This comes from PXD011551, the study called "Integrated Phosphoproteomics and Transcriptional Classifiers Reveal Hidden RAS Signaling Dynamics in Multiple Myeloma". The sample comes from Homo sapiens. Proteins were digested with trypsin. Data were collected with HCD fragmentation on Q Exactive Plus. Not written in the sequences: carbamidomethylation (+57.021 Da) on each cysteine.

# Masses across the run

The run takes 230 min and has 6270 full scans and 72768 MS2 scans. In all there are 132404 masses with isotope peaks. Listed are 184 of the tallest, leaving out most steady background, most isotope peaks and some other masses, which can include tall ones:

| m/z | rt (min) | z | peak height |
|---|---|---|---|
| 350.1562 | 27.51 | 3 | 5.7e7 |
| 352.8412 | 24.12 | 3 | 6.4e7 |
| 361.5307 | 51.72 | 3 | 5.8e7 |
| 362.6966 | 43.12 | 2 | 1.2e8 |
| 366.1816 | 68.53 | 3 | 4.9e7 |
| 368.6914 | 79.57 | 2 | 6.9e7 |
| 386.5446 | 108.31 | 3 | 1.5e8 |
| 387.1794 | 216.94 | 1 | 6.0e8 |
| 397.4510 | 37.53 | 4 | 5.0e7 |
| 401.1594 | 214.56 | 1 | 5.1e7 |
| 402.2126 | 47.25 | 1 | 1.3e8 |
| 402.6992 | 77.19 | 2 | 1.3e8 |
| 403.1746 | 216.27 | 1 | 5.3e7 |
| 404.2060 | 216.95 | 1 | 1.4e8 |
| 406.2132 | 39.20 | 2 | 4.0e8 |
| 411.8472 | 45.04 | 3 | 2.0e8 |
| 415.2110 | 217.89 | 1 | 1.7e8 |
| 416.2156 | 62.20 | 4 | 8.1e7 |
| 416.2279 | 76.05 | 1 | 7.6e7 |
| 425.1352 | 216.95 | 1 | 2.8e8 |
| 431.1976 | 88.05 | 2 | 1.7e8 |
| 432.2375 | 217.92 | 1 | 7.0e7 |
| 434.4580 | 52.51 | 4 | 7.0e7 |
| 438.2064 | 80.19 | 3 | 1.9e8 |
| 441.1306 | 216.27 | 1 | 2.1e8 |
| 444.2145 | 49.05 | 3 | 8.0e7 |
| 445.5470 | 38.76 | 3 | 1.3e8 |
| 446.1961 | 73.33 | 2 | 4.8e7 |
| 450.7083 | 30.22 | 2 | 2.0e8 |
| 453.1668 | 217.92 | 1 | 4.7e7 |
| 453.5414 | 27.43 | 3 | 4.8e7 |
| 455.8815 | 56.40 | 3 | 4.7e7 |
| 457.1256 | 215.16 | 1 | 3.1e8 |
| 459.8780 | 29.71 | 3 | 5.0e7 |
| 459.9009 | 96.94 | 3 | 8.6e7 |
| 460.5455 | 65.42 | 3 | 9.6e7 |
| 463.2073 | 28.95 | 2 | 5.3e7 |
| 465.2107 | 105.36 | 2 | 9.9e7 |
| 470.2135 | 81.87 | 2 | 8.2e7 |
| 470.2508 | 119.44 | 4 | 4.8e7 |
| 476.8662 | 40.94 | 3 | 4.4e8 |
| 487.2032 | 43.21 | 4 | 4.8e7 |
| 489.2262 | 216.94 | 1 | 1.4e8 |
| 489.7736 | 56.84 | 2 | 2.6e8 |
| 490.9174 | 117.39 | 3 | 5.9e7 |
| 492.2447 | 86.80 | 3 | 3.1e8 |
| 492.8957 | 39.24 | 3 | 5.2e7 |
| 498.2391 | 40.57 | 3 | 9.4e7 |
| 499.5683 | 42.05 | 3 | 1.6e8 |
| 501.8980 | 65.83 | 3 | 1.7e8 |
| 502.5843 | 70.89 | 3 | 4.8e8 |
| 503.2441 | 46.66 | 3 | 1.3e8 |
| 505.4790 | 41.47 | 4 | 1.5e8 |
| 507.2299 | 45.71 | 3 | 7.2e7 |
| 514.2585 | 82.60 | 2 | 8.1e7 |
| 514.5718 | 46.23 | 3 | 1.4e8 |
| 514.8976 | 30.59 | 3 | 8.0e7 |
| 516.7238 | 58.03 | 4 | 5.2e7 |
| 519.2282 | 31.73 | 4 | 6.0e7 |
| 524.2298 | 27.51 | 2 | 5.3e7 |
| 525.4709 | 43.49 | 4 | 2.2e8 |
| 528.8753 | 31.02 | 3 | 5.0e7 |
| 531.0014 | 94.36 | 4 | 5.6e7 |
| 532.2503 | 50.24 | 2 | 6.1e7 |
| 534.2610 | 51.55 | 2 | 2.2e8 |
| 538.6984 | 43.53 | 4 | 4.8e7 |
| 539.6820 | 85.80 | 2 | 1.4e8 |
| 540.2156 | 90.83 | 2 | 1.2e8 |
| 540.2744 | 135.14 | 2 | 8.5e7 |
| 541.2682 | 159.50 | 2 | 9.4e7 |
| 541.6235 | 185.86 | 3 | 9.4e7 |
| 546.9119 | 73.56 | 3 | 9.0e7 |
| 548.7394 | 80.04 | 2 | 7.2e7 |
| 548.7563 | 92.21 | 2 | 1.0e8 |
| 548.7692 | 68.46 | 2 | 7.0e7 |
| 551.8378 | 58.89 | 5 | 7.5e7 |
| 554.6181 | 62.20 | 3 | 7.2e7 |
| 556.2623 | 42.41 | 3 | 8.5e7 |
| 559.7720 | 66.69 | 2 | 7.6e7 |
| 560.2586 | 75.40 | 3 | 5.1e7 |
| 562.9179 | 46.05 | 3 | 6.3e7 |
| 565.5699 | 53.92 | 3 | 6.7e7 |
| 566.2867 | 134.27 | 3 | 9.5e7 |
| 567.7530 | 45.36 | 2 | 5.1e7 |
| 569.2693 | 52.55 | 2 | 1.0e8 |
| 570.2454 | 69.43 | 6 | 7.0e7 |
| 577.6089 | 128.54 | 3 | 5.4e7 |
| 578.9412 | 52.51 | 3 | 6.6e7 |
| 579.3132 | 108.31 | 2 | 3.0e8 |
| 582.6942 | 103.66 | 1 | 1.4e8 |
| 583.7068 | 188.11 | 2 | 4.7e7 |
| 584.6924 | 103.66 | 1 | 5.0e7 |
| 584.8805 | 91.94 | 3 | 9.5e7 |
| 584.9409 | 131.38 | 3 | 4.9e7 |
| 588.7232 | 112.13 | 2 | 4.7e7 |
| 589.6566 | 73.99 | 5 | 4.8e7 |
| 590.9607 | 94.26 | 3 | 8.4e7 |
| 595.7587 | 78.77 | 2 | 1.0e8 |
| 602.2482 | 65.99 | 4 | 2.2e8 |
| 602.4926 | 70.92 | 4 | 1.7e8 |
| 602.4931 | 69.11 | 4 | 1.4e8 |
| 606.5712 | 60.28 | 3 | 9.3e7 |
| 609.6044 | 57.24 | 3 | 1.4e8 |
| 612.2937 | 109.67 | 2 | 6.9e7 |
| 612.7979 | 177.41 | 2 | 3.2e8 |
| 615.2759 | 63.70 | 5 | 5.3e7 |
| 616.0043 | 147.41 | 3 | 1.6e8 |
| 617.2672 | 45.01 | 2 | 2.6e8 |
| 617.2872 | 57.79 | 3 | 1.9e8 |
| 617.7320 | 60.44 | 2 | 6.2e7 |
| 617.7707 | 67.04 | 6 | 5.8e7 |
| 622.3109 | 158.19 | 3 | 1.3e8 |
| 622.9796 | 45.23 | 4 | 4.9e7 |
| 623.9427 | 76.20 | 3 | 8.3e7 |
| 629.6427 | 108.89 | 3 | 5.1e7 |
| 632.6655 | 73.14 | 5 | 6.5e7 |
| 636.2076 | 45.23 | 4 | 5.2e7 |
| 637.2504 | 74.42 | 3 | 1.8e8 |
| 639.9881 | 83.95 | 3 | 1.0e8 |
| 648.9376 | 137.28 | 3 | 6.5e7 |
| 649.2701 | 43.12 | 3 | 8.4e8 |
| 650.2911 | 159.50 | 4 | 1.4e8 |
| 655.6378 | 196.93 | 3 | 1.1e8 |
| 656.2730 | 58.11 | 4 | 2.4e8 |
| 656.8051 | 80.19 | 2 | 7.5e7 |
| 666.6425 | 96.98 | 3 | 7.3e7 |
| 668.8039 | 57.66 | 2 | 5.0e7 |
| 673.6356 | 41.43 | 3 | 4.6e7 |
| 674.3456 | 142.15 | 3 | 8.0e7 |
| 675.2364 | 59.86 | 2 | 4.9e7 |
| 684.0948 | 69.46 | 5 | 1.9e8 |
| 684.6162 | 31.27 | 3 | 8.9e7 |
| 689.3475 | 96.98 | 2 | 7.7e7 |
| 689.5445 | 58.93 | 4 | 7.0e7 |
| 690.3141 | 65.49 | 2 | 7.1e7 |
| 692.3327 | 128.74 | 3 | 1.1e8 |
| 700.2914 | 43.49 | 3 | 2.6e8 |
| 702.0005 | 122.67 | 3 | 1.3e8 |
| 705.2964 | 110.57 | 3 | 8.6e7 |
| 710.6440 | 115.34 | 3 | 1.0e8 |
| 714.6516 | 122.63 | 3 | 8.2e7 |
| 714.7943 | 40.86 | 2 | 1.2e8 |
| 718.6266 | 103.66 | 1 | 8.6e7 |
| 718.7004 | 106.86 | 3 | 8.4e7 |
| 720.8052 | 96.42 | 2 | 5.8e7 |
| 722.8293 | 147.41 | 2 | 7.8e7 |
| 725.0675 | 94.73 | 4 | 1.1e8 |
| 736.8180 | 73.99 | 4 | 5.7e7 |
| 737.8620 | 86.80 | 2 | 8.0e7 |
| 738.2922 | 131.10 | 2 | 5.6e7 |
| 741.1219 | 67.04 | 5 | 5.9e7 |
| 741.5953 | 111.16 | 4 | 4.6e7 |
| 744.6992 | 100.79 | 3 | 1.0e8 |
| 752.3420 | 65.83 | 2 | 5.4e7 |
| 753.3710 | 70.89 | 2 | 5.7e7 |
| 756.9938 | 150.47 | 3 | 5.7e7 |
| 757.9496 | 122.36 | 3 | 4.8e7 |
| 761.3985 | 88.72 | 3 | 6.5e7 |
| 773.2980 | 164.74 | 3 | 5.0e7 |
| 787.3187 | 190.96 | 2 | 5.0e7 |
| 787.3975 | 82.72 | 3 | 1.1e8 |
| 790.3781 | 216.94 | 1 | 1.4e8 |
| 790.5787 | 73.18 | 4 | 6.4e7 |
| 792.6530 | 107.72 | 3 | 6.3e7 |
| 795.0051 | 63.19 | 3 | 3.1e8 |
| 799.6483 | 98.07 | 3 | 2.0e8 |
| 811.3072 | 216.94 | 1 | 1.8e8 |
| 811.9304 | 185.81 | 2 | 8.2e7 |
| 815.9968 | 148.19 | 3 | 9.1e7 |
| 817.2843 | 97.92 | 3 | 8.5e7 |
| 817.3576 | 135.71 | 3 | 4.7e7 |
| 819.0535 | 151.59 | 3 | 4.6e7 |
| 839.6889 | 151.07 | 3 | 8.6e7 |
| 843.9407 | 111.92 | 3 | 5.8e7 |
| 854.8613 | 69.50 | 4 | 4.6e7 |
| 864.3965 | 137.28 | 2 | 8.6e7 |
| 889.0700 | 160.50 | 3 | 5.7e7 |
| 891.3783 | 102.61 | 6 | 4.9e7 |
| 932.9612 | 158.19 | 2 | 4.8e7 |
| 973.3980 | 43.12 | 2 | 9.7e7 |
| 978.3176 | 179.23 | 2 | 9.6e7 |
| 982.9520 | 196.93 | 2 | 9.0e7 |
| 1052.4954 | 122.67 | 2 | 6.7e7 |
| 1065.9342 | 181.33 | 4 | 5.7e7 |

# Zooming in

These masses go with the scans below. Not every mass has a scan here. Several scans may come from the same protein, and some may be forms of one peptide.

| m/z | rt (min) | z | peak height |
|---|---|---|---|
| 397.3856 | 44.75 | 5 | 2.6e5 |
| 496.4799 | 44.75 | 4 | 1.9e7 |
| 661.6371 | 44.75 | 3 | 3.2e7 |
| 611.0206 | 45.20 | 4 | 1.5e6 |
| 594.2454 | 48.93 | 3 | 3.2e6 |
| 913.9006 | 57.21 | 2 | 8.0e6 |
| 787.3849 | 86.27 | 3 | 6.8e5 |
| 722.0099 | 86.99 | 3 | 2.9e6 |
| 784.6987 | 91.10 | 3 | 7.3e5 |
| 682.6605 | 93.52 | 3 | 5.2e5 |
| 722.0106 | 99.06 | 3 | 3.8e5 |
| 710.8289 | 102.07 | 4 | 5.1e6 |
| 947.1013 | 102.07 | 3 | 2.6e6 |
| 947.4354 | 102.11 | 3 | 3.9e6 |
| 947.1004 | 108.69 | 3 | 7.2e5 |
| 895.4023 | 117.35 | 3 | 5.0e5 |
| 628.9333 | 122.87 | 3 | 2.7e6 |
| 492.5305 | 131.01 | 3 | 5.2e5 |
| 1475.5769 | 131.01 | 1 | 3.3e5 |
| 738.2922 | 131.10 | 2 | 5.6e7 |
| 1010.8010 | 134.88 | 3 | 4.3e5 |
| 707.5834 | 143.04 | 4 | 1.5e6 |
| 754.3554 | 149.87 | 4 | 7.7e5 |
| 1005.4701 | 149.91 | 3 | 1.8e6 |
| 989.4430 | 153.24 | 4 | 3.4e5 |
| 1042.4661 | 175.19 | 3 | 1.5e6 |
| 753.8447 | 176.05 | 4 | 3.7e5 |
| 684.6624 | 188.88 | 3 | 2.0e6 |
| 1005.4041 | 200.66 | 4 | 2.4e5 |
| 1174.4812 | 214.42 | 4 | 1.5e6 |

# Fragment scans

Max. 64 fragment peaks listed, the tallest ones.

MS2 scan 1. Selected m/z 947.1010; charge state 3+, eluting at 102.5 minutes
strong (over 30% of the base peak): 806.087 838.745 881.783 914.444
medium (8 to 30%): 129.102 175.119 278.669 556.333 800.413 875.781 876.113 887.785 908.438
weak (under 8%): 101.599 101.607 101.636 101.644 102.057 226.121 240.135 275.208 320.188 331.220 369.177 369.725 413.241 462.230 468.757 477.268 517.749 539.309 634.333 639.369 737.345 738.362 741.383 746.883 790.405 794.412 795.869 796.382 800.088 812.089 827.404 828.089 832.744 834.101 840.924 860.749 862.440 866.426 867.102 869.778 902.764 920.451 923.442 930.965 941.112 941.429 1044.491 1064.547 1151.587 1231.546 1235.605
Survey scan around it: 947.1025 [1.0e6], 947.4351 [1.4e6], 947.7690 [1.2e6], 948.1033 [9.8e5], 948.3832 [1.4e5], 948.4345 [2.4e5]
Proposed sequence: SGT[Phospho]PPRQGSITSPQANEQSVT[Phospho]PQRR
Match probability: 55%
Alternatives: S[Phospho]GTPPRQGSITSPQANEQSVT[Phospho]PQRR [30%]
Fragment assignments for the leading candidate: 175.119 y1, 278.669 y4^2, 320.188 y5-H3PO4^2, 331.220 y2, 369.177 y5^2, 369.725 y6-H3PO4^2, 413.241 y7-H3PO4^2, 462.230 y7^2, 477.268 y8-H3PO4^2, 539.309 y4-NH3, 556.333 y4, 634.333 y11-H3PO4^2, 639.369 y5-H3PO4, 737.345 y5, 746.883 y13-H3PO4^2, 790.405 y14-H3PO4^2, 795.869 y13^2, 838.745 y22^3, 840.924 y15-H3PO4^2, 914.444 precursor-H3PO4^3, 923.442 y7, 941.429 precursor-NH3^3, 1064.547 b11-H3PO4, 1151.587 b12-H3PO4, 1231.546 b12-H2O

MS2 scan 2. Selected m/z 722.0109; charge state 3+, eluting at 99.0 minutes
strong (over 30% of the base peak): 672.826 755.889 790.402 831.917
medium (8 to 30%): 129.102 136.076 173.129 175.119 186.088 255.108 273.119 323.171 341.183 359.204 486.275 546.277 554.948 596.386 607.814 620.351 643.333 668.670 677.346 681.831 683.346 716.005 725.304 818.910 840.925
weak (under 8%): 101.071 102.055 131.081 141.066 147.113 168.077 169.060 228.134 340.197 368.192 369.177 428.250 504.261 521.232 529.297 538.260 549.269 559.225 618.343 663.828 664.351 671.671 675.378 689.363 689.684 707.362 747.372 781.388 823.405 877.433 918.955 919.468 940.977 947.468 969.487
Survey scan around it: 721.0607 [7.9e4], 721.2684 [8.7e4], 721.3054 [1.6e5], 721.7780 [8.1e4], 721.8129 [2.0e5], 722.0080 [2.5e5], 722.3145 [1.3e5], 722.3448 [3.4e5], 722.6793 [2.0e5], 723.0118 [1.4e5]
Proposed sequence: QGSITS[Phospho]PQANEQSVTPQRR
Match probability: 98%
Fragment assignments: 101.071 a1, 102.055 immonium E, 168.077 b2-H2O, 169.060 b2-NH3, 175.119 y1, 186.088 b2, 255.108 b3-H2O, 273.119 b3, 368.192 b4-H2O, 369.177 b4-NH3, 486.275 y8^2, 607.814 y10^2, 643.333 y11^2, 707.362 y12^2, 716.005 precursor-H2O^3, 747.372 y13-NH3^2, 755.889 y13^2, 781.388 b8-H3PO4, 790.402 y14-H3PO4^2, 840.925 y15-H3PO4^2, 940.977 y17-H3PO4^2, 969.487 y18-H3PO4^2

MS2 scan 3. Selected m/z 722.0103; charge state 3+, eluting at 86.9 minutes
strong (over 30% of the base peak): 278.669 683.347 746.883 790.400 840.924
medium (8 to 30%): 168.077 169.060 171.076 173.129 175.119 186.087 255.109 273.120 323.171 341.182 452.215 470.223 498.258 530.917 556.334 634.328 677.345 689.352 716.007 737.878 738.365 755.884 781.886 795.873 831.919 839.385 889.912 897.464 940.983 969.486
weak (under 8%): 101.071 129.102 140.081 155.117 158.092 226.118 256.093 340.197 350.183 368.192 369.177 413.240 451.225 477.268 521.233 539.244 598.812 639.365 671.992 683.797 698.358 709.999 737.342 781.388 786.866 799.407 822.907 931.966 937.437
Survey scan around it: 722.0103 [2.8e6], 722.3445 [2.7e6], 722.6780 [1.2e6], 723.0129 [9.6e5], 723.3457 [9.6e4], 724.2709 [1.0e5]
The same precursor as scan 2, but 12 min earlier. A modification may sit on another residue here, which would move the fragments between the two sites. Shared peaks include that scan's b2, b3 and y1.
Proposed sequence: QGSITSPQANEQSVT[Phospho]PQRR
Match probability: 85%
Alternatives: QGSITSPQANEQS[Phospho]VTPQRR [10%]
Fragment assignments for the leading candidate: 101.071 a1, 158.092 a2, 168.077 b2-H2O, 169.060 b2-NH3, 175.119 y1, 186.087 b2, 226.118 internal PQ, 255.109 b3-H2O, 256.093 b3-NH3, 273.120 b3, 278.669 y4^2, 368.192 b4-H2O, 369.177 y5^2, 413.240 y7-H3PO4^2, 470.223 b5-NH3, 477.268 y8-H3PO4^2, 556.334 y4, 598.812 y10-H3PO4^2, 634.328 y11-H3PO4^2, 639.365 y5-H3PO4, 689.352 precursor-H3PO4^3, 698.358 y12-H3PO4^2, 716.007 precursor-H2O^3, 737.342 y5, 746.883 y13-H3PO4^2, 781.388 b8-H2O, 786.866 y13-H2O^2, 790.400 y14-H3PO4^2, 795.873 y13^2, 839.385 y14^2, 840.924 y15-H3PO4^2, 889.912 y15^2, 897.464 y16-H3PO4^2, 940.983 y17-H3PO4^2, 969.486 y18-H3PO4^2

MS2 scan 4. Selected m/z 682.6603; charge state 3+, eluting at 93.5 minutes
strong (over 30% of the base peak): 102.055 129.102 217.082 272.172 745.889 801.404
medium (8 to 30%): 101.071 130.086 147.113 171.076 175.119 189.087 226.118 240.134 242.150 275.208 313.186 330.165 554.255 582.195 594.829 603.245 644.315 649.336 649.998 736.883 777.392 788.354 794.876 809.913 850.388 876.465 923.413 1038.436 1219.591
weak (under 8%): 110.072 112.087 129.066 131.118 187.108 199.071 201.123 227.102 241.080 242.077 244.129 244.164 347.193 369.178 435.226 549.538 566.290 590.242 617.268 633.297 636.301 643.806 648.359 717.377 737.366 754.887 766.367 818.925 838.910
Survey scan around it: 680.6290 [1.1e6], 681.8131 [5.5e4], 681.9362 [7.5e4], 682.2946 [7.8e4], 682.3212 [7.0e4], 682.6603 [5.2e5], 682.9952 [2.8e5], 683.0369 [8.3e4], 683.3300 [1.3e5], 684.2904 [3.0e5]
Proposed sequence: TDLQGSASPSKVEGVHT[Phospho]PR
Match probability: 99%
Fragment assignments: 101.071 immonium Q, 102.055 immonium E, 110.072 immonium H, 112.087 immonium R-NH3, 175.119 y1, 189.087 a2, 199.071 b2-H2O, 217.082 b2, 242.150 internal LQ, 272.172 y2, 313.186 internal PSK, 330.165 b3, 590.242 y4, 594.829 y11-H3PO4^2, 643.806 y11^2, 648.359 y6-H3PO4, 649.998 precursor-H3PO4^3, 717.377 y14-H3PO4^2, 745.889 y15-H3PO4^2, 766.367 y14^2, 777.392 y7-H3PO4, 794.876 y15^2, 809.913 y16-H3PO4^2, 838.910 b17-H3PO4^2, 850.388 y16-NH3^2, 876.465 y8-H3PO4

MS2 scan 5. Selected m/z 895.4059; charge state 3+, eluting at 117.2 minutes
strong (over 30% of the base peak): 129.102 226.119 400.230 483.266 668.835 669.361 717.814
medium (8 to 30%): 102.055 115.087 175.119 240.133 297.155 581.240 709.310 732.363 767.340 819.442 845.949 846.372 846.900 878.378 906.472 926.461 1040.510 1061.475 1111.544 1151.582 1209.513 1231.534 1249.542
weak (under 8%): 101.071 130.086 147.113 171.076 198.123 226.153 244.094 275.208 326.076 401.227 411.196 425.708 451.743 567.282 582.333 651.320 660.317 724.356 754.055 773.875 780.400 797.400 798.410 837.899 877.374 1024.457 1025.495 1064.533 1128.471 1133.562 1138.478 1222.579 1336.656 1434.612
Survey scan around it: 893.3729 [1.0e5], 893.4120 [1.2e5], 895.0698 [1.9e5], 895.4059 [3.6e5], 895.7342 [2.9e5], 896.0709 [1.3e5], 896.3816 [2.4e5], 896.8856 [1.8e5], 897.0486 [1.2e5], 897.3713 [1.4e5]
Proposed sequence: SGT[Phospho]PPRQGSITSPQANEQSVT[Phospho]PQR as its M+1 isotope
Match probability: 70%
Alternatives: S[Phospho]GTPPRQGSITSPQANEQSVT[Phospho]PQR as its M+1 isotope [25%]
Fragment assignments for the leading candidate: 101.071 immonium Q, 102.055 immonium E, 175.119 y1, 198.123 internal PQ-CO, 226.119 internal PQ, 244.094 internal NE, 297.155 internal PQA, 326.076 b3, 400.230 y3, 411.196 internal PQAN, 425.708 b9-H3PO4^2, 483.266 y4-H3PO4, 581.240 y4, 582.333 y5-H3PO4, 668.835 y12-H3PO4^2, 669.361 y6-H3PO4, 709.310 y12-NH3^2, 717.814 y12^2, 724.356 b15-H3PO4^2, 767.340 y6, 877.374 y7-H2O, 878.378 y7-NH3, 926.461 y8-H3PO4, 1024.457 y8, 1040.510 y9-H3PO4, 1061.475 b10, 1064.533 b11-H3PO4, 1111.544 y10-H3PO4, 1138.478 y9, 1151.582 b12-H3PO4, 1209.513 y10, 1231.534 b12-H2O, 1249.542 b12, 1336.656 y12-H3PO4, 1434.612 y12

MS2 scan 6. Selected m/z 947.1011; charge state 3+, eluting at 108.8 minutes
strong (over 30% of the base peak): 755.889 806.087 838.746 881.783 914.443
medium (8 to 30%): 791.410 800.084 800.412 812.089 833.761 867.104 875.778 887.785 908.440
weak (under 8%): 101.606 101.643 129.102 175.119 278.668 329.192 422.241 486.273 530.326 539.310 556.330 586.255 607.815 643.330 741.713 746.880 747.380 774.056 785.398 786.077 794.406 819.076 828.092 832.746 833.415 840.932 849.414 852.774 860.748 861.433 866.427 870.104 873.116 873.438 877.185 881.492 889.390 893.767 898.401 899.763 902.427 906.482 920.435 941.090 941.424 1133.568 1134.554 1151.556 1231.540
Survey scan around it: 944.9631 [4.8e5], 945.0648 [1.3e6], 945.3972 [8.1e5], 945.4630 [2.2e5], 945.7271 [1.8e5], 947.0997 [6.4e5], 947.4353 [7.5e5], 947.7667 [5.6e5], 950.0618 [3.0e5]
Proposed sequence: SGT[Phospho]PPRQGSITS[Phospho]PQANEQSVTPQRR
Match probability: 40%
Alternatives: S[Phospho]GTPPRQGSITS[Phospho]PQANEQSVTPQRR [25%]; SGTPPRQGS[Phospho]ITS[Phospho]PQANEQSVTPQRR [10%]
Fragment assignments for the leading candidate: 175.119 y1, 278.668 y4^2, 329.192 y5^2, 422.241 y7^2, 486.273 y8^2, 539.310 y4-NH3, 556.330 y4, 607.815 y10^2, 643.330 y11^2, 746.880 y13-H2O^2, 747.380 y13-NH3^2, 755.889 y13^2, 838.746 y22^3, 914.443 precursor-H3PO4^3, 941.090 precursor-H2O^3, 941.424 precursor-NH3^3, 1151.556 y20-H2O^2, 1231.540 b12-H3PO4

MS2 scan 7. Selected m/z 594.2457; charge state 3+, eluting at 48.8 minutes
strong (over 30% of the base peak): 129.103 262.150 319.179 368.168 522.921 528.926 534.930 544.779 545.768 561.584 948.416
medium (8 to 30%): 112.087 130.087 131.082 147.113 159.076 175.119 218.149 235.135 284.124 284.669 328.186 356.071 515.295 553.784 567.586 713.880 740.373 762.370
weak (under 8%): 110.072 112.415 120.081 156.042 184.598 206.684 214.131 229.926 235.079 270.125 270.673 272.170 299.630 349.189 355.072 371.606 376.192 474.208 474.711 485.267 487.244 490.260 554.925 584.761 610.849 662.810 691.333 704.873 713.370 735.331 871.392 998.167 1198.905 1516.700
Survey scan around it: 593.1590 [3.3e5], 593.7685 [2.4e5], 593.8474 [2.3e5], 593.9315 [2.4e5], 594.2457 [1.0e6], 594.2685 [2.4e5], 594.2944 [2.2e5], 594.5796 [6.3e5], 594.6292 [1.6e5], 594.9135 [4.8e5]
Proposed sequence: RSRS[Phospho]VS[Phospho]PCSNVESR
Match probability: 70%
Alternatives: RS[Phospho]RSVS[Phospho]PCSNVESR [30%]
Fragment assignments for the leading candidate: 112.087 immonium R-NH3, 175.119 y1, 235.135 b4-H3PO4^2, 262.150 y2, 284.124 b4^2, 284.669 b5-H3PO4^2, 368.168 b6-H3PO4^2, 474.711 y8^2, 490.260 y4, 561.584 precursor-H3PO4^3, 691.333 y6, 735.331 b6-H3PO4, 948.416 y8

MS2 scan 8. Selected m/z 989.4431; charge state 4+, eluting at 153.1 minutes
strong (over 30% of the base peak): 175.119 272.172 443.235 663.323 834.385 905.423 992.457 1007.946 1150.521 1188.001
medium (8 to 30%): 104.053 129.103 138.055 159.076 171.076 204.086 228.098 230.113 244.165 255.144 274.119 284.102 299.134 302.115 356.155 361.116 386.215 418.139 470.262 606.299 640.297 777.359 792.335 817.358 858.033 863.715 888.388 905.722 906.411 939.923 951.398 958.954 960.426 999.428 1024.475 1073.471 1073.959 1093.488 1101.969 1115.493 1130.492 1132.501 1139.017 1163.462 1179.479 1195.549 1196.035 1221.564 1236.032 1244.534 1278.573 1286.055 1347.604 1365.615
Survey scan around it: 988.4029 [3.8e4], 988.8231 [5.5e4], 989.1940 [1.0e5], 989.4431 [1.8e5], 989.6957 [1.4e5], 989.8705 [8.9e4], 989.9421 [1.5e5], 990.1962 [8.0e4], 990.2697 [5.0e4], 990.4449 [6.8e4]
Proposed sequence: no confident match

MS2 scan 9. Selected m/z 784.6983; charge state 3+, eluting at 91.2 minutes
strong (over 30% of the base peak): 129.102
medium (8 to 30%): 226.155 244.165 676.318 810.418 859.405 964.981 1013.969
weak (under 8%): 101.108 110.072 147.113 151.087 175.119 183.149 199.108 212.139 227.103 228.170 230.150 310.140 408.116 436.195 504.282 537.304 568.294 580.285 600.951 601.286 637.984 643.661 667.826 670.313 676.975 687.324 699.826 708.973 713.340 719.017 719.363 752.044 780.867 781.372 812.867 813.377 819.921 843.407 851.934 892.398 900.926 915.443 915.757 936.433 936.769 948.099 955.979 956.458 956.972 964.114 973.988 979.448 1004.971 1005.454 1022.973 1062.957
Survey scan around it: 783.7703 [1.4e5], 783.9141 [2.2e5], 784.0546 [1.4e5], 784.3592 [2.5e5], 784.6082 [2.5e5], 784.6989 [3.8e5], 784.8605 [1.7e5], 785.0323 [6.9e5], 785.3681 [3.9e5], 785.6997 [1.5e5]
Proposed sequence: VKPET[Phospho]PPRQSHSGSIS[Phospho]PYPK
Match probability: 55%
Alternatives: VKPET[Phospho]PPRQSHS[Phospho]GSISPYPK [15%]; VKPET[Phospho]PPRQSHSGS[Phospho]ISPYPK [10%]; VKPET[Phospho]PPRQS[Phospho]HSGSISPYPK [5%]
Fragment assignments for the leading candidate: 101.108 immonium K, 110.072 immonium H, 129.102 y1-H2O, 147.113 y1, 226.155 y2-H2O, 228.170 b2, 244.165 y2, 408.116 internal PET[Phospho], 504.282 y4, 537.304 b5-H3PO4, 708.973 y18^3, 752.044 precursor-H3PO4^3, 810.418 y15-H3PO4^2, 859.405 y15^2, 900.926 y16-H3PO4^2, 1013.969 y18-H3PO4^2, 1062.957 y18^2

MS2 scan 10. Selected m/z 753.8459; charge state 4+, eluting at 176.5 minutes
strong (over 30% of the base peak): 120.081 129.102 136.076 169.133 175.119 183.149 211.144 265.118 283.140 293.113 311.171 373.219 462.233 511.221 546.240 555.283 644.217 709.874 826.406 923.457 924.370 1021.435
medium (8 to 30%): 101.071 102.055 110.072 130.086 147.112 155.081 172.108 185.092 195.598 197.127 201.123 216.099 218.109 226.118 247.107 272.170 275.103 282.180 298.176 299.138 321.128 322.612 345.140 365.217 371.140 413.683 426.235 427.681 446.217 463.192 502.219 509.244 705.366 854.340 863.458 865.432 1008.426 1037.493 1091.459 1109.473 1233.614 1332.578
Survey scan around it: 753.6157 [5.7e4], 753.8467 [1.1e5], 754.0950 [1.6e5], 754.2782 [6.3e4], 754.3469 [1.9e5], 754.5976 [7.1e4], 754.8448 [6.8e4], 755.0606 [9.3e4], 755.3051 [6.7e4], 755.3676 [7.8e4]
Proposed sequence: HGGS[Phospho]PQPLATTPLSQEPVNPPSEAS[Phospho]PTR
Match probability: 75%
Alternatives: HGGS[Phospho]PQPLATTPLSQEPVNPPS[Phospho]EASPTR [15%]
Fragment assignments for the leading candidate: 101.071 immonium Q, 102.055 immonium E, 110.072 immonium H, 169.133 internal PV-CO, 175.119 y1, 183.149 internal PL-CO, 185.092 internal PS, 197.127 internal PV, 201.123 internal LS, 211.144 internal PL, 216.099 internal SQ, 226.118 internal PQ, 282.180 internal PLA, 298.176 internal PLS, 311.171 internal PVN, 321.128 b4-H3PO4, 322.612 b6^2, 345.140 internal SQE, 371.140 b7^2, 373.219 y3, 426.235 internal PLSQ, 427.681 b8^2, 462.233 y9-H3PO4^2, 502.219 y9-H2O^2, 511.221 y9^2, 546.240 b6-H3PO4, 644.217 b6, 826.406 y8-H3PO4, 923.457 y9-H3PO4, 924.370 y8, 1008.426 b10-H2O, 1021.435 y9, 1037.493 y10-H3PO4, 1109.473 b11-H2O, 1233.614 y12-H3PO4

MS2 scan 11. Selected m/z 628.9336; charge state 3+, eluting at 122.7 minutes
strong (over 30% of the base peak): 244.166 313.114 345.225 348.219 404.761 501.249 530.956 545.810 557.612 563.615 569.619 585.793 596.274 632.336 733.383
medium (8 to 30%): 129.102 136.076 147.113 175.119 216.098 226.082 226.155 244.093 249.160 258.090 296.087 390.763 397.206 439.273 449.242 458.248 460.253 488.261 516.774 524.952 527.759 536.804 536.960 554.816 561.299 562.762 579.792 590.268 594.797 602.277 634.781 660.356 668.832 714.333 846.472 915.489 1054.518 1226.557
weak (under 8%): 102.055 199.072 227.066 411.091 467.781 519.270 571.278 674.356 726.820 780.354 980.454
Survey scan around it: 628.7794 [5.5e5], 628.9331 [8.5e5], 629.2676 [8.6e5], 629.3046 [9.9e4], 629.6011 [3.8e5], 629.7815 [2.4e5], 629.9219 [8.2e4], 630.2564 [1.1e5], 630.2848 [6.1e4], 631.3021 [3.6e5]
Proposed sequence: LSLRRS[Phospho]LS[Phospho]GSS[Phospho]PCPK
Match probability: 55%
Alternatives: LS[Phospho]LRRSLS[Phospho]GSS[Phospho]PCPK [20%]; LSLRRS[Phospho]LS[Phospho]GS[Phospho]SPCPK [10%]
Fragment assignments for the leading candidate: 129.102 y1-H2O, 147.113 y1, 226.155 y2-H2O, 244.166 y2, 348.219 b6-H3PO4^2, 397.206 b6^2, 404.761 b7-H3PO4^2, 488.261 b8-H3PO4^2, 501.249 y4, 516.774 b9-H3PO4^2, 596.274 precursor-H3PO4^3, 714.333 y7-H3PO4

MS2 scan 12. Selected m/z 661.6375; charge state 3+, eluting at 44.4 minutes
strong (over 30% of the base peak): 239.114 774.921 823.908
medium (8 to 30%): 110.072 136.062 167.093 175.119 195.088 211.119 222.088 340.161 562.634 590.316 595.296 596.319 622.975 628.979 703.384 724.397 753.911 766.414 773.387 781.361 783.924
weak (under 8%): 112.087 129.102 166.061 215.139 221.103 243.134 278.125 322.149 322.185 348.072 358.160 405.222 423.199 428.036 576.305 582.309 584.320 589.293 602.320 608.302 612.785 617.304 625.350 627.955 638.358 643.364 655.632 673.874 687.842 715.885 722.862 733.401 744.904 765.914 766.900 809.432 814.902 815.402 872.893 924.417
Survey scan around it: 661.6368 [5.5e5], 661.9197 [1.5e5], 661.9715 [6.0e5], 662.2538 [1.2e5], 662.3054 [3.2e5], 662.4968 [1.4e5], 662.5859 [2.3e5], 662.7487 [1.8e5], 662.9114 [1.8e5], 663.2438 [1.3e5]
Proposed sequence: THTTALAGRS[Phospho]PS[Phospho]PASGRR
Match probability: 85%
Fragment assignments: 110.072 immonium H, 112.087 immonium R-NH3, 175.119 y1, 211.119 a2, 221.103 b2-H2O, 239.114 b2, 322.149 b3-H2O, 322.185 y6^2, 340.161 b3, 405.222 y8-H3PO4^2, 423.199 b4-H2O, 625.350 y6-H2O, 627.955 y17^3, 628.979 precursor-H3PO4^3, 643.364 y6, 655.632 precursor-H2O^3, 722.862 y14-H3PO4^2, 773.387 y15-H3PO4^2, 809.432 y8-H3PO4, 823.908 y16-H3PO4^2, 872.893 y16^2

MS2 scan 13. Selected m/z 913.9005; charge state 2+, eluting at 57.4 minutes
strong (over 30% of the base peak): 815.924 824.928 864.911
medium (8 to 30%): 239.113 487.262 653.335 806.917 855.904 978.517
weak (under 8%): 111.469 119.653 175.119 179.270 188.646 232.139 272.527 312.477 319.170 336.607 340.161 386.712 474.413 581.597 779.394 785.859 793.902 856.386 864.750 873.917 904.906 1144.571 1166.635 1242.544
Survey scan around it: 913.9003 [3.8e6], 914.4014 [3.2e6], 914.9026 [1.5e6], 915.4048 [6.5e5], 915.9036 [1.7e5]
Relative to scan 12, this peptide measures about 156.10 Da lighter. The peaks in common include that scan's b2, b3 and y1. Moved by the same mass: that scan's y6 to 487.262 (y5 here).
Proposed sequence: THTTALAGRS[Phospho]PS[Phospho]PASGR
Match probability: 80%
Alternatives: THTT[Phospho]ALAGRSPS[Phospho]PASGR [5%]
Fragment assignments for the leading candidate: 175.119 y1, 232.139 y2, 239.113 b2, 319.170 y3, 340.161 b3, 487.262 y5, 653.335 y7-H3PO4, 864.911 precursor-H3PO4^2, 904.906 precursor-H2O^2, 978.517 b10-H3PO4, 1242.544 b12-H3PO4

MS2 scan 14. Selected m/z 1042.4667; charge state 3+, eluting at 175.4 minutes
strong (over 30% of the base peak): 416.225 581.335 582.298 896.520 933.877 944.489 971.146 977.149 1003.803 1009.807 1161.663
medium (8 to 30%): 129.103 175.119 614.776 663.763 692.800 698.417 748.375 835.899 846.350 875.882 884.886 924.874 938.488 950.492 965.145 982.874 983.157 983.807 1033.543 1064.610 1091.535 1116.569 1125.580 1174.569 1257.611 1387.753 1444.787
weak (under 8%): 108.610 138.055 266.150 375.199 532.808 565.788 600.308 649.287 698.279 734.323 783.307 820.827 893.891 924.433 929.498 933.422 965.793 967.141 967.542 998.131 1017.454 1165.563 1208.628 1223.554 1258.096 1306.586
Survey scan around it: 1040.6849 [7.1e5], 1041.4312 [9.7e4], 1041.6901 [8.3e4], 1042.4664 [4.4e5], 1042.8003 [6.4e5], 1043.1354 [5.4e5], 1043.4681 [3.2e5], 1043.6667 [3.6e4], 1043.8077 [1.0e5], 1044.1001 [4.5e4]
Proposed sequence: SATRPS[Phospho]PS[Phospho]PERS[Phospho]STGPEPPAPTPLLAER
Match probability: 75%
Alternatives: SATRPS[Phospho]PS[Phospho]PERSS[Phospho]TGPEPPAPTPLLAER [15%]; SATRPS[Phospho]PS[Phospho]PERSST[Phospho]GPEPPAPTPLLAER [10%]
Fragment assignments for the leading candidate: 175.119 y1, 266.150 internal PPA, 375.199 y3, 416.225 b4, 532.808 y10^2, 581.335 y11^2, 582.298 b6-H3PO4, 614.776 b11-H3PO4^2, 663.763 b11^2, 698.279 b12-H3PO4^2, 698.417 y6, 820.827 b15-H3PO4^2, 846.350 b8-H3PO4, 896.520 y8, 929.498 y18-H3PO4^2, 933.877 b17-H3PO4^2, 982.874 b17^2, 1009.807 precursor-H3PO4^3, 1064.610 y10, 1091.535 y20^2, 1161.663 y11, 1174.569 y22-H3PO4^2, 1223.554 y22^2, 1306.586 y24-H3PO4^2, 1387.753 y13, 1444.787 y14

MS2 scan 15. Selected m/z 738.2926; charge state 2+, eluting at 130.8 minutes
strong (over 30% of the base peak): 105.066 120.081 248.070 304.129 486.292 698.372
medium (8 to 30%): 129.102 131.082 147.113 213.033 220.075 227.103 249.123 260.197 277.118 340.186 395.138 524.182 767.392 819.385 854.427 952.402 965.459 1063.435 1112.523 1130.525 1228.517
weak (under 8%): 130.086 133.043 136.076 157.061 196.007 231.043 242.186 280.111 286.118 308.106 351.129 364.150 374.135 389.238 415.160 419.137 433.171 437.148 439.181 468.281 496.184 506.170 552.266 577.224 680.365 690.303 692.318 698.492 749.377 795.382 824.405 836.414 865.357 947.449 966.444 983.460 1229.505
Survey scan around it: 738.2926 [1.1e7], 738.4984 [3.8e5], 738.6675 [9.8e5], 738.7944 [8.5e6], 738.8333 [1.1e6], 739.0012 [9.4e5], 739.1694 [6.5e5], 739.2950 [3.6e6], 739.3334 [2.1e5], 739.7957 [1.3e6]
Proposed sequence: SCFESS[Phospho]PDPELK
Match probability: 98%
Fragment assignments: 120.081 immonium F, 129.102 y1-H2O, 130.086 y1-NH3, 133.043 immonium C(cam), 147.113 y1, 220.075 a2, 227.103 internal PE, 242.186 y2-H2O, 248.070 b2, 249.123 internal FE-CO, 260.197 y2, 277.118 internal FE, 280.111 internal CF-CO, 308.106 internal CF, 340.186 internal PEL, 364.150 internal FES, 389.238 y3, 395.138 b3, 419.137 internal CFE-H2O, 437.148 internal CFE, 439.181 internal PDPE, 468.281 y4-H2O, 486.292 y4, 496.184 a4, 506.170 b4-H2O, 524.182 b4, 552.266 internal PDPEL, 680.365 y6-H2O, 698.372 y6, 767.392 y7-H3PO4, 854.427 y8-H3PO4, 952.402 y8, 983.460 y9-H3PO4, 1063.435 y9-H2O, 1228.517 y10

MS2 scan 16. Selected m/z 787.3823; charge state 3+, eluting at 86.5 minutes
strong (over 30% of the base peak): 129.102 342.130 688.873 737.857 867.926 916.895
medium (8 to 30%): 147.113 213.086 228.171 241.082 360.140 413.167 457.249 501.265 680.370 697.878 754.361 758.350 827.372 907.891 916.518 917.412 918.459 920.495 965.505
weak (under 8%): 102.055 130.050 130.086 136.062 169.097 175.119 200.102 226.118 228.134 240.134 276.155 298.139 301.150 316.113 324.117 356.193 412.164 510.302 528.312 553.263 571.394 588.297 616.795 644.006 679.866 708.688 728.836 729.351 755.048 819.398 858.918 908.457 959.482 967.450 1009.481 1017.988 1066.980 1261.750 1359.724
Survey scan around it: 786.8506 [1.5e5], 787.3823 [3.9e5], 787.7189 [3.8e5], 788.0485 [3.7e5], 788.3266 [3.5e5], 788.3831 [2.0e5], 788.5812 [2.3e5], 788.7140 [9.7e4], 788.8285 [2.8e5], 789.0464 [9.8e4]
Proposed sequence: VKAQTPPGPSLSGSKS[Phospho]PCPQEK
Match probability: 70%
Alternatives: VKAQTPPGPSLS[Phospho]GSKSPCPQEK [5%]; VKAQTPPGPSLSGS[Phospho]KSPCPQEK [5%]
Fragment assignments for the leading candidate: 102.055 immonium E, 129.102 y1-H2O, 130.086 y1-NH3, 147.113 y1, 228.171 b2, 276.155 y2, 501.265 y4, 510.302 b5-H2O, 528.312 b5, 754.361 y21^3, 758.350 y6, 819.398 y16-H3PO4^2, 827.372 y7-H3PO4, 867.926 y17-H3PO4^2, 918.459 y18-H3PO4^2, 967.450 y18^2, 1017.988 y20-H3PO4^2, 1066.980 y20^2

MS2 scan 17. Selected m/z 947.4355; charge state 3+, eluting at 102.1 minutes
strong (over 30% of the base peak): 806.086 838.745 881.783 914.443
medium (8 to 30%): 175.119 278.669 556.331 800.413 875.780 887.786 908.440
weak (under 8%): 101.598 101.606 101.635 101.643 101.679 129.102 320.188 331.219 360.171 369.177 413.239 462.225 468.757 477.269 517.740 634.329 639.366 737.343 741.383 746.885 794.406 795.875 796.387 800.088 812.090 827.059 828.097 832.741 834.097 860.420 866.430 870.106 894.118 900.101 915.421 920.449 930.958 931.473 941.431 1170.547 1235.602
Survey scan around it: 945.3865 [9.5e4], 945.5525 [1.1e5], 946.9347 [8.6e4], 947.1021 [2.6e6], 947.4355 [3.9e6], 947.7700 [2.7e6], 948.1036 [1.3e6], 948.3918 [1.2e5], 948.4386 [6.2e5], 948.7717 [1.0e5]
Proposed sequence: SGT[Phospho]PPRQGSITSPQANEQSVT[Phospho]PQRR as its M+1 isotope
Match probability: 40%
Alternatives: S[Phospho]GTPPRQGSITSPQANEQSVT[Phospho]PQRR as its M+1 isotope [25%]; SGTPPRQGSITS[Phospho]PQANEQSVT[Phospho]PQRR as its M+1 isotope [15%]; SGTPPRQGS[Phospho]ITSPQANEQSVT[Phospho]PQRR as its M+1 isotope [5%]
Fragment assignments for the leading candidate: 175.119 y1, 278.669 y4^2, 320.188 y5-H3PO4^2, 331.219 y2, 360.171 y5-H2O^2, 369.177 y5^2, 413.239 y7-H3PO4^2, 462.225 y7^2, 477.269 y8-H3PO4^2, 517.740 y8-NH3^2, 556.331 y4, 634.329 y11-H3PO4^2, 639.366 y5-H3PO4, 737.343 y5, 746.885 y13-H3PO4^2, 795.875 y13^2, 838.745 y22^3, 914.443 precursor-H3PO4^3, 941.431 precursor-NH3^3

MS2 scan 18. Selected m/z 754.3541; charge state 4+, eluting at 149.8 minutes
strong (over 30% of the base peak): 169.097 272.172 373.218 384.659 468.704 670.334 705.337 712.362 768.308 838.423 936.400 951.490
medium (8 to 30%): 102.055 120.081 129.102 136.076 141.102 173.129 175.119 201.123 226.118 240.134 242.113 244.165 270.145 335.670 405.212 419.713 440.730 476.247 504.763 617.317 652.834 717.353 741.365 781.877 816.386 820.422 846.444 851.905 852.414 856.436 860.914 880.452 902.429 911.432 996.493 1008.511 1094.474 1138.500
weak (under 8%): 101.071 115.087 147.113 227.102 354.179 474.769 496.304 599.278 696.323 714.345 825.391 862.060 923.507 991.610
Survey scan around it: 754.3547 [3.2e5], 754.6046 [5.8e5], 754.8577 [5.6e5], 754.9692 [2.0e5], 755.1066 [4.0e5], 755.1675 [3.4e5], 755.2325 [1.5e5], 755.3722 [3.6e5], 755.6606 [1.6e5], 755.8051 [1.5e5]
Proposed sequence: ISREPEPAAGPQAEESATVSAPAPMS[Phospho]PTR
Match probability: 98%
Fragment assignments: 101.071 immonium Q, 102.055 immonium E, 141.102 internal PA-CO, 169.097 internal PA, 173.129 a2, 175.119 y1, 201.123 b2, 226.118 internal PQ, 227.102 internal EP, 240.134 internal PAA, 335.670 y6-H3PO4^2, 354.179 internal AGPQ, 373.218 y3, 384.659 y6^2, 405.212 b7^2, 419.713 y8-H3PO4^2, 440.730 b8^2, 468.704 y8^2, 476.247 b9^2, 504.763 b10^2, 617.317 b12^2, 652.834 b13^2, 670.334 y6-H3PO4, 712.362 b6, 717.353 b14^2, 741.365 y7-H3PO4, 768.308 y6, 781.877 b15^2, 816.386 b16-H2O^2, 825.391 b16^2, 838.423 y8-H3PO4, 851.905 b17-H2O^2, 852.414 b17-H2O^2 isotope, 860.914 b17^2, 880.452 b8, 902.429 b18-H2O^2, 911.432 b18^2, 936.400 y8, 951.490 b9, 996.493 y10-H3PO4, 1008.511 b10, 1094.474 y10

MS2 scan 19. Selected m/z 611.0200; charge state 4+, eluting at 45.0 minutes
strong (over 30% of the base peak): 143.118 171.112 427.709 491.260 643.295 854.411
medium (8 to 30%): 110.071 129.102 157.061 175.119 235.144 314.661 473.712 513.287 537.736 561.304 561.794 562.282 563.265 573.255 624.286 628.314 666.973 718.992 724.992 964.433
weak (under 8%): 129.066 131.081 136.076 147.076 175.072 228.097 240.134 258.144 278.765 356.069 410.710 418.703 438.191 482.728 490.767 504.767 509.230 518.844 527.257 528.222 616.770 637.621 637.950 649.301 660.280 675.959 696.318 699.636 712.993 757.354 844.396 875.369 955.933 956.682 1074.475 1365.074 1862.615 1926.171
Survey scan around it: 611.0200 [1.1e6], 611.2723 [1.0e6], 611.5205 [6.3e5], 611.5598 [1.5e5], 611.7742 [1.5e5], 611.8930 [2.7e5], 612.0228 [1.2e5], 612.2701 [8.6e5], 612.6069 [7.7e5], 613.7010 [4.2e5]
Proposed sequence: GLSSAGGGS[Phospho]PHREDAQPEHSASAR
Match probability: 95%
Fragment assignments: 110.071 immonium H, 129.066 internal AG, 143.118 a2, 147.076 internal SS-CO, 157.061 internal SS-H2O, 171.112 b2, 175.072 internal SS, 175.119 y1, 240.134 b3-H2O, 258.144 b3, 314.661 y6^2, 418.703 y8-H2O^2, 427.709 y8^2, 482.728 y9-H2O^2, 491.260 y5, 527.257 y10^2, 563.265 y15^3, 628.314 y6, 637.950 y17^3, 649.301 y12^2, 675.959 y19^3, 699.636 y20^3, 757.354 y7, 844.396 y15^2, 854.411 y8, 964.433 y19-H3PO4^2

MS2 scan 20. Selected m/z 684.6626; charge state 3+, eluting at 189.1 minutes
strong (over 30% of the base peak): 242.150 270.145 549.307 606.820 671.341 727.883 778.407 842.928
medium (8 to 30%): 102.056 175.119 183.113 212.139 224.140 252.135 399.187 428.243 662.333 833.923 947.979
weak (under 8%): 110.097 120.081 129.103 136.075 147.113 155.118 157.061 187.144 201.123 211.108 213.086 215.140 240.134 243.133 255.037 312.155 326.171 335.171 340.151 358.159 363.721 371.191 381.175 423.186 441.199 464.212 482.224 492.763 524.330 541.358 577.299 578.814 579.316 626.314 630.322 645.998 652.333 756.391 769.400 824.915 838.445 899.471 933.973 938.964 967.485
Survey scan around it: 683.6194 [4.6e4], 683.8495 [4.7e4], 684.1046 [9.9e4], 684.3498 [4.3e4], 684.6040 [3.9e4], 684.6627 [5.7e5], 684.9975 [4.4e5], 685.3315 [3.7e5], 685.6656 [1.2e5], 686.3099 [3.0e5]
Proposed sequence: SS[Phospho]LETLEDIEENAPLRR
Match probability: 70%
Alternatives: S[Phospho]SLETLEDIEENAPLRR [25%]
Fragment assignments for the leading candidate: 102.056 immonium E, 157.061 b2-H3PO4, 175.119 y1, 187.144 internal TL-CO, 215.140 internal TL, 243.133 internal LE, 255.037 b2, 270.145 b3-H3PO4, 340.151 internal LED-H2O, 358.159 internal LED, 363.721 y6^2, 399.187 b4-H3PO4, 428.243 y7^2, 492.763 y8^2, 524.330 y4-NH3, 541.358 y4, 549.307 y9^2, 606.820 y10^2, 662.333 y11-H2O^2, 671.341 y11^2, 727.883 y12^2, 769.400 y13-H2O^2, 778.407 y13^2, 833.923 y14-H2O^2, 838.445 y7-NH3, 842.928 y14^2, 899.471 y15^2, 933.973 y16-H3PO4^2

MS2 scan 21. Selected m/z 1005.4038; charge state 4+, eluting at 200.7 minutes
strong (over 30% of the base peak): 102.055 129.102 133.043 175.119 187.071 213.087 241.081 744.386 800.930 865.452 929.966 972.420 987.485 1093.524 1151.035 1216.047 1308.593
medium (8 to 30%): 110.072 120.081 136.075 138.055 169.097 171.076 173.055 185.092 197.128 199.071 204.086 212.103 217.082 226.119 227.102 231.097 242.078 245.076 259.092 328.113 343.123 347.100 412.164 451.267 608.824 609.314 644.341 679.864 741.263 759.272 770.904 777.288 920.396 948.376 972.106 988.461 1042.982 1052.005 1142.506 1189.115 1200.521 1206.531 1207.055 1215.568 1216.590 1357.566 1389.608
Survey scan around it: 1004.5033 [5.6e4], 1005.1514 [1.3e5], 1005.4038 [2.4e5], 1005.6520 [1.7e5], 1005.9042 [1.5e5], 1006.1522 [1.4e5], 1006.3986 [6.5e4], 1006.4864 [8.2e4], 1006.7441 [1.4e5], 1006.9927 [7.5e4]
Proposed sequence: DGSTEDTASS[Phospho]LCGEEDT[Phospho]EDEELEAAASHLNKDLYR as its M+1 isotope
Match probability: 40%
Alternatives: DGS[Phospho]TEDTASSLCGEEDT[Phospho]EDEELEAAASHLNKDLYR as its M+1 isotope [25%]; DGSTEDTAS[Phospho]SLCGEEDT[Phospho]EDEELEAAASHLNKDLYR as its M+1 isotope [20%]; DGSTEDT[Phospho]ASSLCGEEDT[Phospho]EDEELEAAASHLNKDLYR as its M+1 isotope [10%]
Fragment assignments for the leading candidate: 102.055 immonium E, 110.072 immonium H, 133.043 immonium C(cam), 136.075 immonium Y, 173.055 b2, 175.119 y1, 187.071 internal GE, 199.071 internal DT-H2O, 213.087 internal TE-H2O, 217.082 internal DT, 231.097 internal TE, 241.081 internal EE-H2O, 242.078 b3-H2O, 245.076 internal ED, 259.092 internal EE, 343.123 b4-H2O, 347.100 internal CGE, 451.267 y3, 608.824 y10^2, 644.341 y11^2, 679.864 y12^2, 744.386 y13^2, 759.272 b8-H2O, 777.288 b8, 800.930 y14^2, 865.452 y15^2, 929.966 y16^2, 987.485 y17^2, 1042.982 y18-H2O^2, 1052.005 y18^2, 1093.524 y19-H3PO4^2, 1142.506 y19^2, 1151.035 y20-H3PO4^2, 1215.568 y21-H3PO4^2, 1308.593 y23-H3PO4^2, 1357.566 y23^2

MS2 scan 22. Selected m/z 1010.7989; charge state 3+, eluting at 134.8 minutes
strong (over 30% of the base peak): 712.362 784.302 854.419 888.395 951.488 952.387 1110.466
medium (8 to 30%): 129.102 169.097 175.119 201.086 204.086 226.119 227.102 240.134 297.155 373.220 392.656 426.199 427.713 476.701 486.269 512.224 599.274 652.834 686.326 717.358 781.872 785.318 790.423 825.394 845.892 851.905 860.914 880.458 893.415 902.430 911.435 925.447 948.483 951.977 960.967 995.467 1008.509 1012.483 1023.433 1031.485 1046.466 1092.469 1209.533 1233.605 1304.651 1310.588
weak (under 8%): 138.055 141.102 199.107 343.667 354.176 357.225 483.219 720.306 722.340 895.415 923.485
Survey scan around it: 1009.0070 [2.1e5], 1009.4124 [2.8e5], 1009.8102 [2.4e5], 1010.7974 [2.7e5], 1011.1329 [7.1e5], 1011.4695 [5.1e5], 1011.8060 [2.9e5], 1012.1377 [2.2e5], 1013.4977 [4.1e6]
Against scan 18, the neutral mass is about 15.99 Da heavier. Recurring here: scan 18's b13^2, b14^2, b15^2, b16^2, b17^2, b18^2, y1 and y3. Shifted by that mass, divided by the ion's charge: scan 18's y6 to 784.302, y6^2 to 392.656, y8 to 952.387, y8^2 to 476.701, y10 to 1110.466.
Proposed sequence: ISREPEPAAGPQAEESATVSAPAPM[Oxidation]S[Phospho]PTR
Match probability: 98%
Fragment assignments: 141.102 internal PA-CO, 169.097 internal PA, 175.119 y1, 199.107 internal PT, 201.086 internal AE, 226.119 internal PQ, 227.102 internal EP, 240.134 internal PAA, 297.155 internal PQA, 343.667 y6-H3PO4^2, 354.176 internal AGPQ, 357.225 b3, 373.220 y3, 392.656 y6^2, 426.199 internal PQAE, 427.713 y8-H3PO4^2, 476.701 y8^2, 486.269 b4, 512.224 y9^2, 652.834 b13^2, 686.326 y6-H3PO4, 712.362 b6, 717.358 b14^2, 720.306 y6-CH4SO, 781.872 b15^2, 784.302 y6, 825.394 b16^2, 851.905 b17-H2O^2, 854.419 y8-H3PO4, 860.914 b17^2, 880.458 b8, 888.395 y8-CH4SO, 902.430 b18-H2O^2, 911.435 b18^2, 925.447 y9-H3PO4, 951.488 b9, 952.387 y8, 960.967 b19^2, 1008.509 b10, 1012.483 y10-H3PO4, 1023.433 y9, 1031.485 b21-NH3^2, 1046.466 y10-CH4SO, 1110.466 y10, 1209.533 y11, 1304.651 b13, 1310.588 y12

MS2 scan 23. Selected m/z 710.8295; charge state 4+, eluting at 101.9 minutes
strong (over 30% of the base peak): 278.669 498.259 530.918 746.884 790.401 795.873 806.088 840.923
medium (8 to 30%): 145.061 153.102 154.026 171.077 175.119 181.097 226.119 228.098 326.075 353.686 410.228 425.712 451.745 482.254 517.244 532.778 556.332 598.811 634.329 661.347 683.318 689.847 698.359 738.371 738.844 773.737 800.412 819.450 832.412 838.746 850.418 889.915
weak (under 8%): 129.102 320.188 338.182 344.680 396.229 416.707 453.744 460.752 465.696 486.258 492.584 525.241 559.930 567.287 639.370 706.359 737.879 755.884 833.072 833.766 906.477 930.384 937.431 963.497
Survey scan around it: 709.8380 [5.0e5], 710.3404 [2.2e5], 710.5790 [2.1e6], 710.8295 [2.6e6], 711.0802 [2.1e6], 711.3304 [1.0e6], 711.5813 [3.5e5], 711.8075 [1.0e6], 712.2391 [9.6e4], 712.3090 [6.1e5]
Proposed sequence: SGT[Phospho]PPRQGSITSPQANEQSVT[Phospho]PQRR as its M+1 isotope
Match probability: 85%
Alternatives: S[Phospho]GTPPRQGSITSPQANEQSVT[Phospho]PQRR as its M+1 isotope [10%]
Fragment assignments for the leading candidate: 145.061 b2, 175.119 y1, 226.119 internal PQ, 228.098 b3-H3PO4, 278.669 y4^2, 320.188 y5-H3PO4^2, 326.075 b3, 353.686 b7-H3PO4^2, 425.712 b9-H3PO4^2, 465.696 b9-H2O^2, 482.254 b10-H3PO4^2, 530.918 y13^3, 532.778 b11-H3PO4^2, 556.332 y4, 559.930 y14^3, 598.811 y10-H3PO4^2, 634.329 y11-H3PO4^2, 639.370 y5-H3PO4, 683.318 y11^2, 698.359 y12-H3PO4^2, 706.359 b7-H3PO4, 746.884 y13-H3PO4^2, 790.401 y14-H3PO4^2, 795.873 y13^2, 838.746 y22^3, 840.923 y15-H3PO4^2, 850.418 b9-H3PO4, 889.915 y15^2, 930.384 b9-H2O, 963.497 b10-H3PO4

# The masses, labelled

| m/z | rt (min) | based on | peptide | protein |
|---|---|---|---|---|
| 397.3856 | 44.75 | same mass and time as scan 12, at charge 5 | THTTALAGRS[Phospho]PS[Phospho]PASGRR | SRRM2 |
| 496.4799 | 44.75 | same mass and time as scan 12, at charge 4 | THTTALAGRS[Phospho]PS[Phospho]PASGRR | SRRM2 |
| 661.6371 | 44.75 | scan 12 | THTTALAGRS[Phospho]PS[Phospho]PASGRR | SRRM2 |
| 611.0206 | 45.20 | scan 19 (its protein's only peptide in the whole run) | GLSSAGGGS[Phospho]PHREDAQPEHSASAR | BRF1 (rests on one peptide) |
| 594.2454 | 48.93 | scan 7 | RSRS[Phospho]VS[Phospho]PCSNVESR (site uncertain) | SRRM2 |
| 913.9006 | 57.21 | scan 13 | THTTALAGRS[Phospho]PS[Phospho]PASGR (site uncertain) | SRRM2 |
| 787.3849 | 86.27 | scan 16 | VKAQTPPGPSLSGSKS[Phospho]PCPQEK (site uncertain) | SRRM2 |
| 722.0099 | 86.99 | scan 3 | QGSITSPQANEQSVT[Phospho]PQRR (site uncertain) | SRRM2 |
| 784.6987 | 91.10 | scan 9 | VKPET[Phospho]PPRQSHSGSIS[Phospho]PYPK (site uncertain) | SRRM2 |
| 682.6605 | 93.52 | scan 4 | TDLQGSASPSKVEGVHT[Phospho]PR | PACS1 |
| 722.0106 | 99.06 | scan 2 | QGSITS[Phospho]PQANEQSVTPQRR | SRRM2 |
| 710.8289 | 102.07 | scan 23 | SGT[Phospho]PPRQGSITSPQANEQSVT[Phospho]PQRR as its M+1 isotope (site uncertain) | SRRM2 |
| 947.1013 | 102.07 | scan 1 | SGT[Phospho]PPRQGSITSPQANEQSVT[Phospho]PQRR (site uncertain) | SRRM2 |
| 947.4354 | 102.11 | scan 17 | SGT[Phospho]PPRQGSITSPQANEQSVT[Phospho]PQRR as its M+1 isotope (site uncertain) | SRRM2 |
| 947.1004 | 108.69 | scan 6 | SGT[Phospho]PPRQGSITS[Phospho]PQANEQSVTPQRR (only a guess) | SRRM2, if the peptide is right |
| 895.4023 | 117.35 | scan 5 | SGT[Phospho]PPRQGSITSPQANEQSVT[Phospho]PQR as its M+1 isotope (site uncertain) | SRRM2 |
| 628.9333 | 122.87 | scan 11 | LSLRRS[Phospho]LS[Phospho]GSS[Phospho]PCPK (site uncertain) | SRRM2 |
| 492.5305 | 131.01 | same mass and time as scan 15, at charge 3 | SCFESS[Phospho]PDPELK | SRRM2 |
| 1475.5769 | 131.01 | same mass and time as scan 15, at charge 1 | SCFESS[Phospho]PDPELK | SRRM2 |
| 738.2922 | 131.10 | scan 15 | SCFESS[Phospho]PDPELK | SRRM2 |
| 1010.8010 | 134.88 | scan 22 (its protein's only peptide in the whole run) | ISREPEPAAGPQAEESATVSAPAPM[Oxidation]S[Phospho]PTR | SCNM1 (rests on one peptide) |
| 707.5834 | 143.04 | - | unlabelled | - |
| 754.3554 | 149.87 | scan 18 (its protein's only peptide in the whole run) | ISREPEPAAGPQAEESATVSAPAPMS[Phospho]PTR | SCNM1 (rests on one peptide) |
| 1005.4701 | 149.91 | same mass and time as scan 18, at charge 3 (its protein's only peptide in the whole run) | ISREPEPAAGPQAEESATVSAPAPMS[Phospho]PTR | SCNM1 (rests on one peptide) |
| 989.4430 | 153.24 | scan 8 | unlabelled | - |
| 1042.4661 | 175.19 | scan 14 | SATRPS[Phospho]PS[Phospho]PERS[Phospho]STGPEPPAPTPLLAER (site uncertain) | SRRM2 |
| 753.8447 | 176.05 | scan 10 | HGGS[Phospho]PQPLATTPLSQEPVNPPSEAS[Phospho]PTR (site uncertain) | SRRM2 |
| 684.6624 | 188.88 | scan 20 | SS[Phospho]LETLEDIEENAPLRR (site uncertain) | CABLES1 |
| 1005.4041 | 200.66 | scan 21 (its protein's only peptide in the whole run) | DGSTEDTASS[Phospho]LCGEEDT[Phospho]EDEELEAAASHLNKDLYR as its M+1 isotope (site uncertain) | BRF1 (rests on one peptide) |
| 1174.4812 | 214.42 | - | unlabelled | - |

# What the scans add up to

- Scans 1, 2, 3, 5, 7, 9, 10, 11, 12, 13, 14, 15, 16, 17 and 23: 12 peptides of Serine/arginine repetitive matrix protein 2 (SRRM2, Q9UQ35). These scans cover residues 286-303, 346-401, 773-787, 846-882, 949-962 and 979-1020 of its 2752 residues. Scan 6 may belong here too.
- Scans 19 and 21: 2 peptides of Transcription factor IIIB 90 kDa subunit (BRF1, Q92994). These scans cover residues 349-383 and 545-568 of its 677 residues.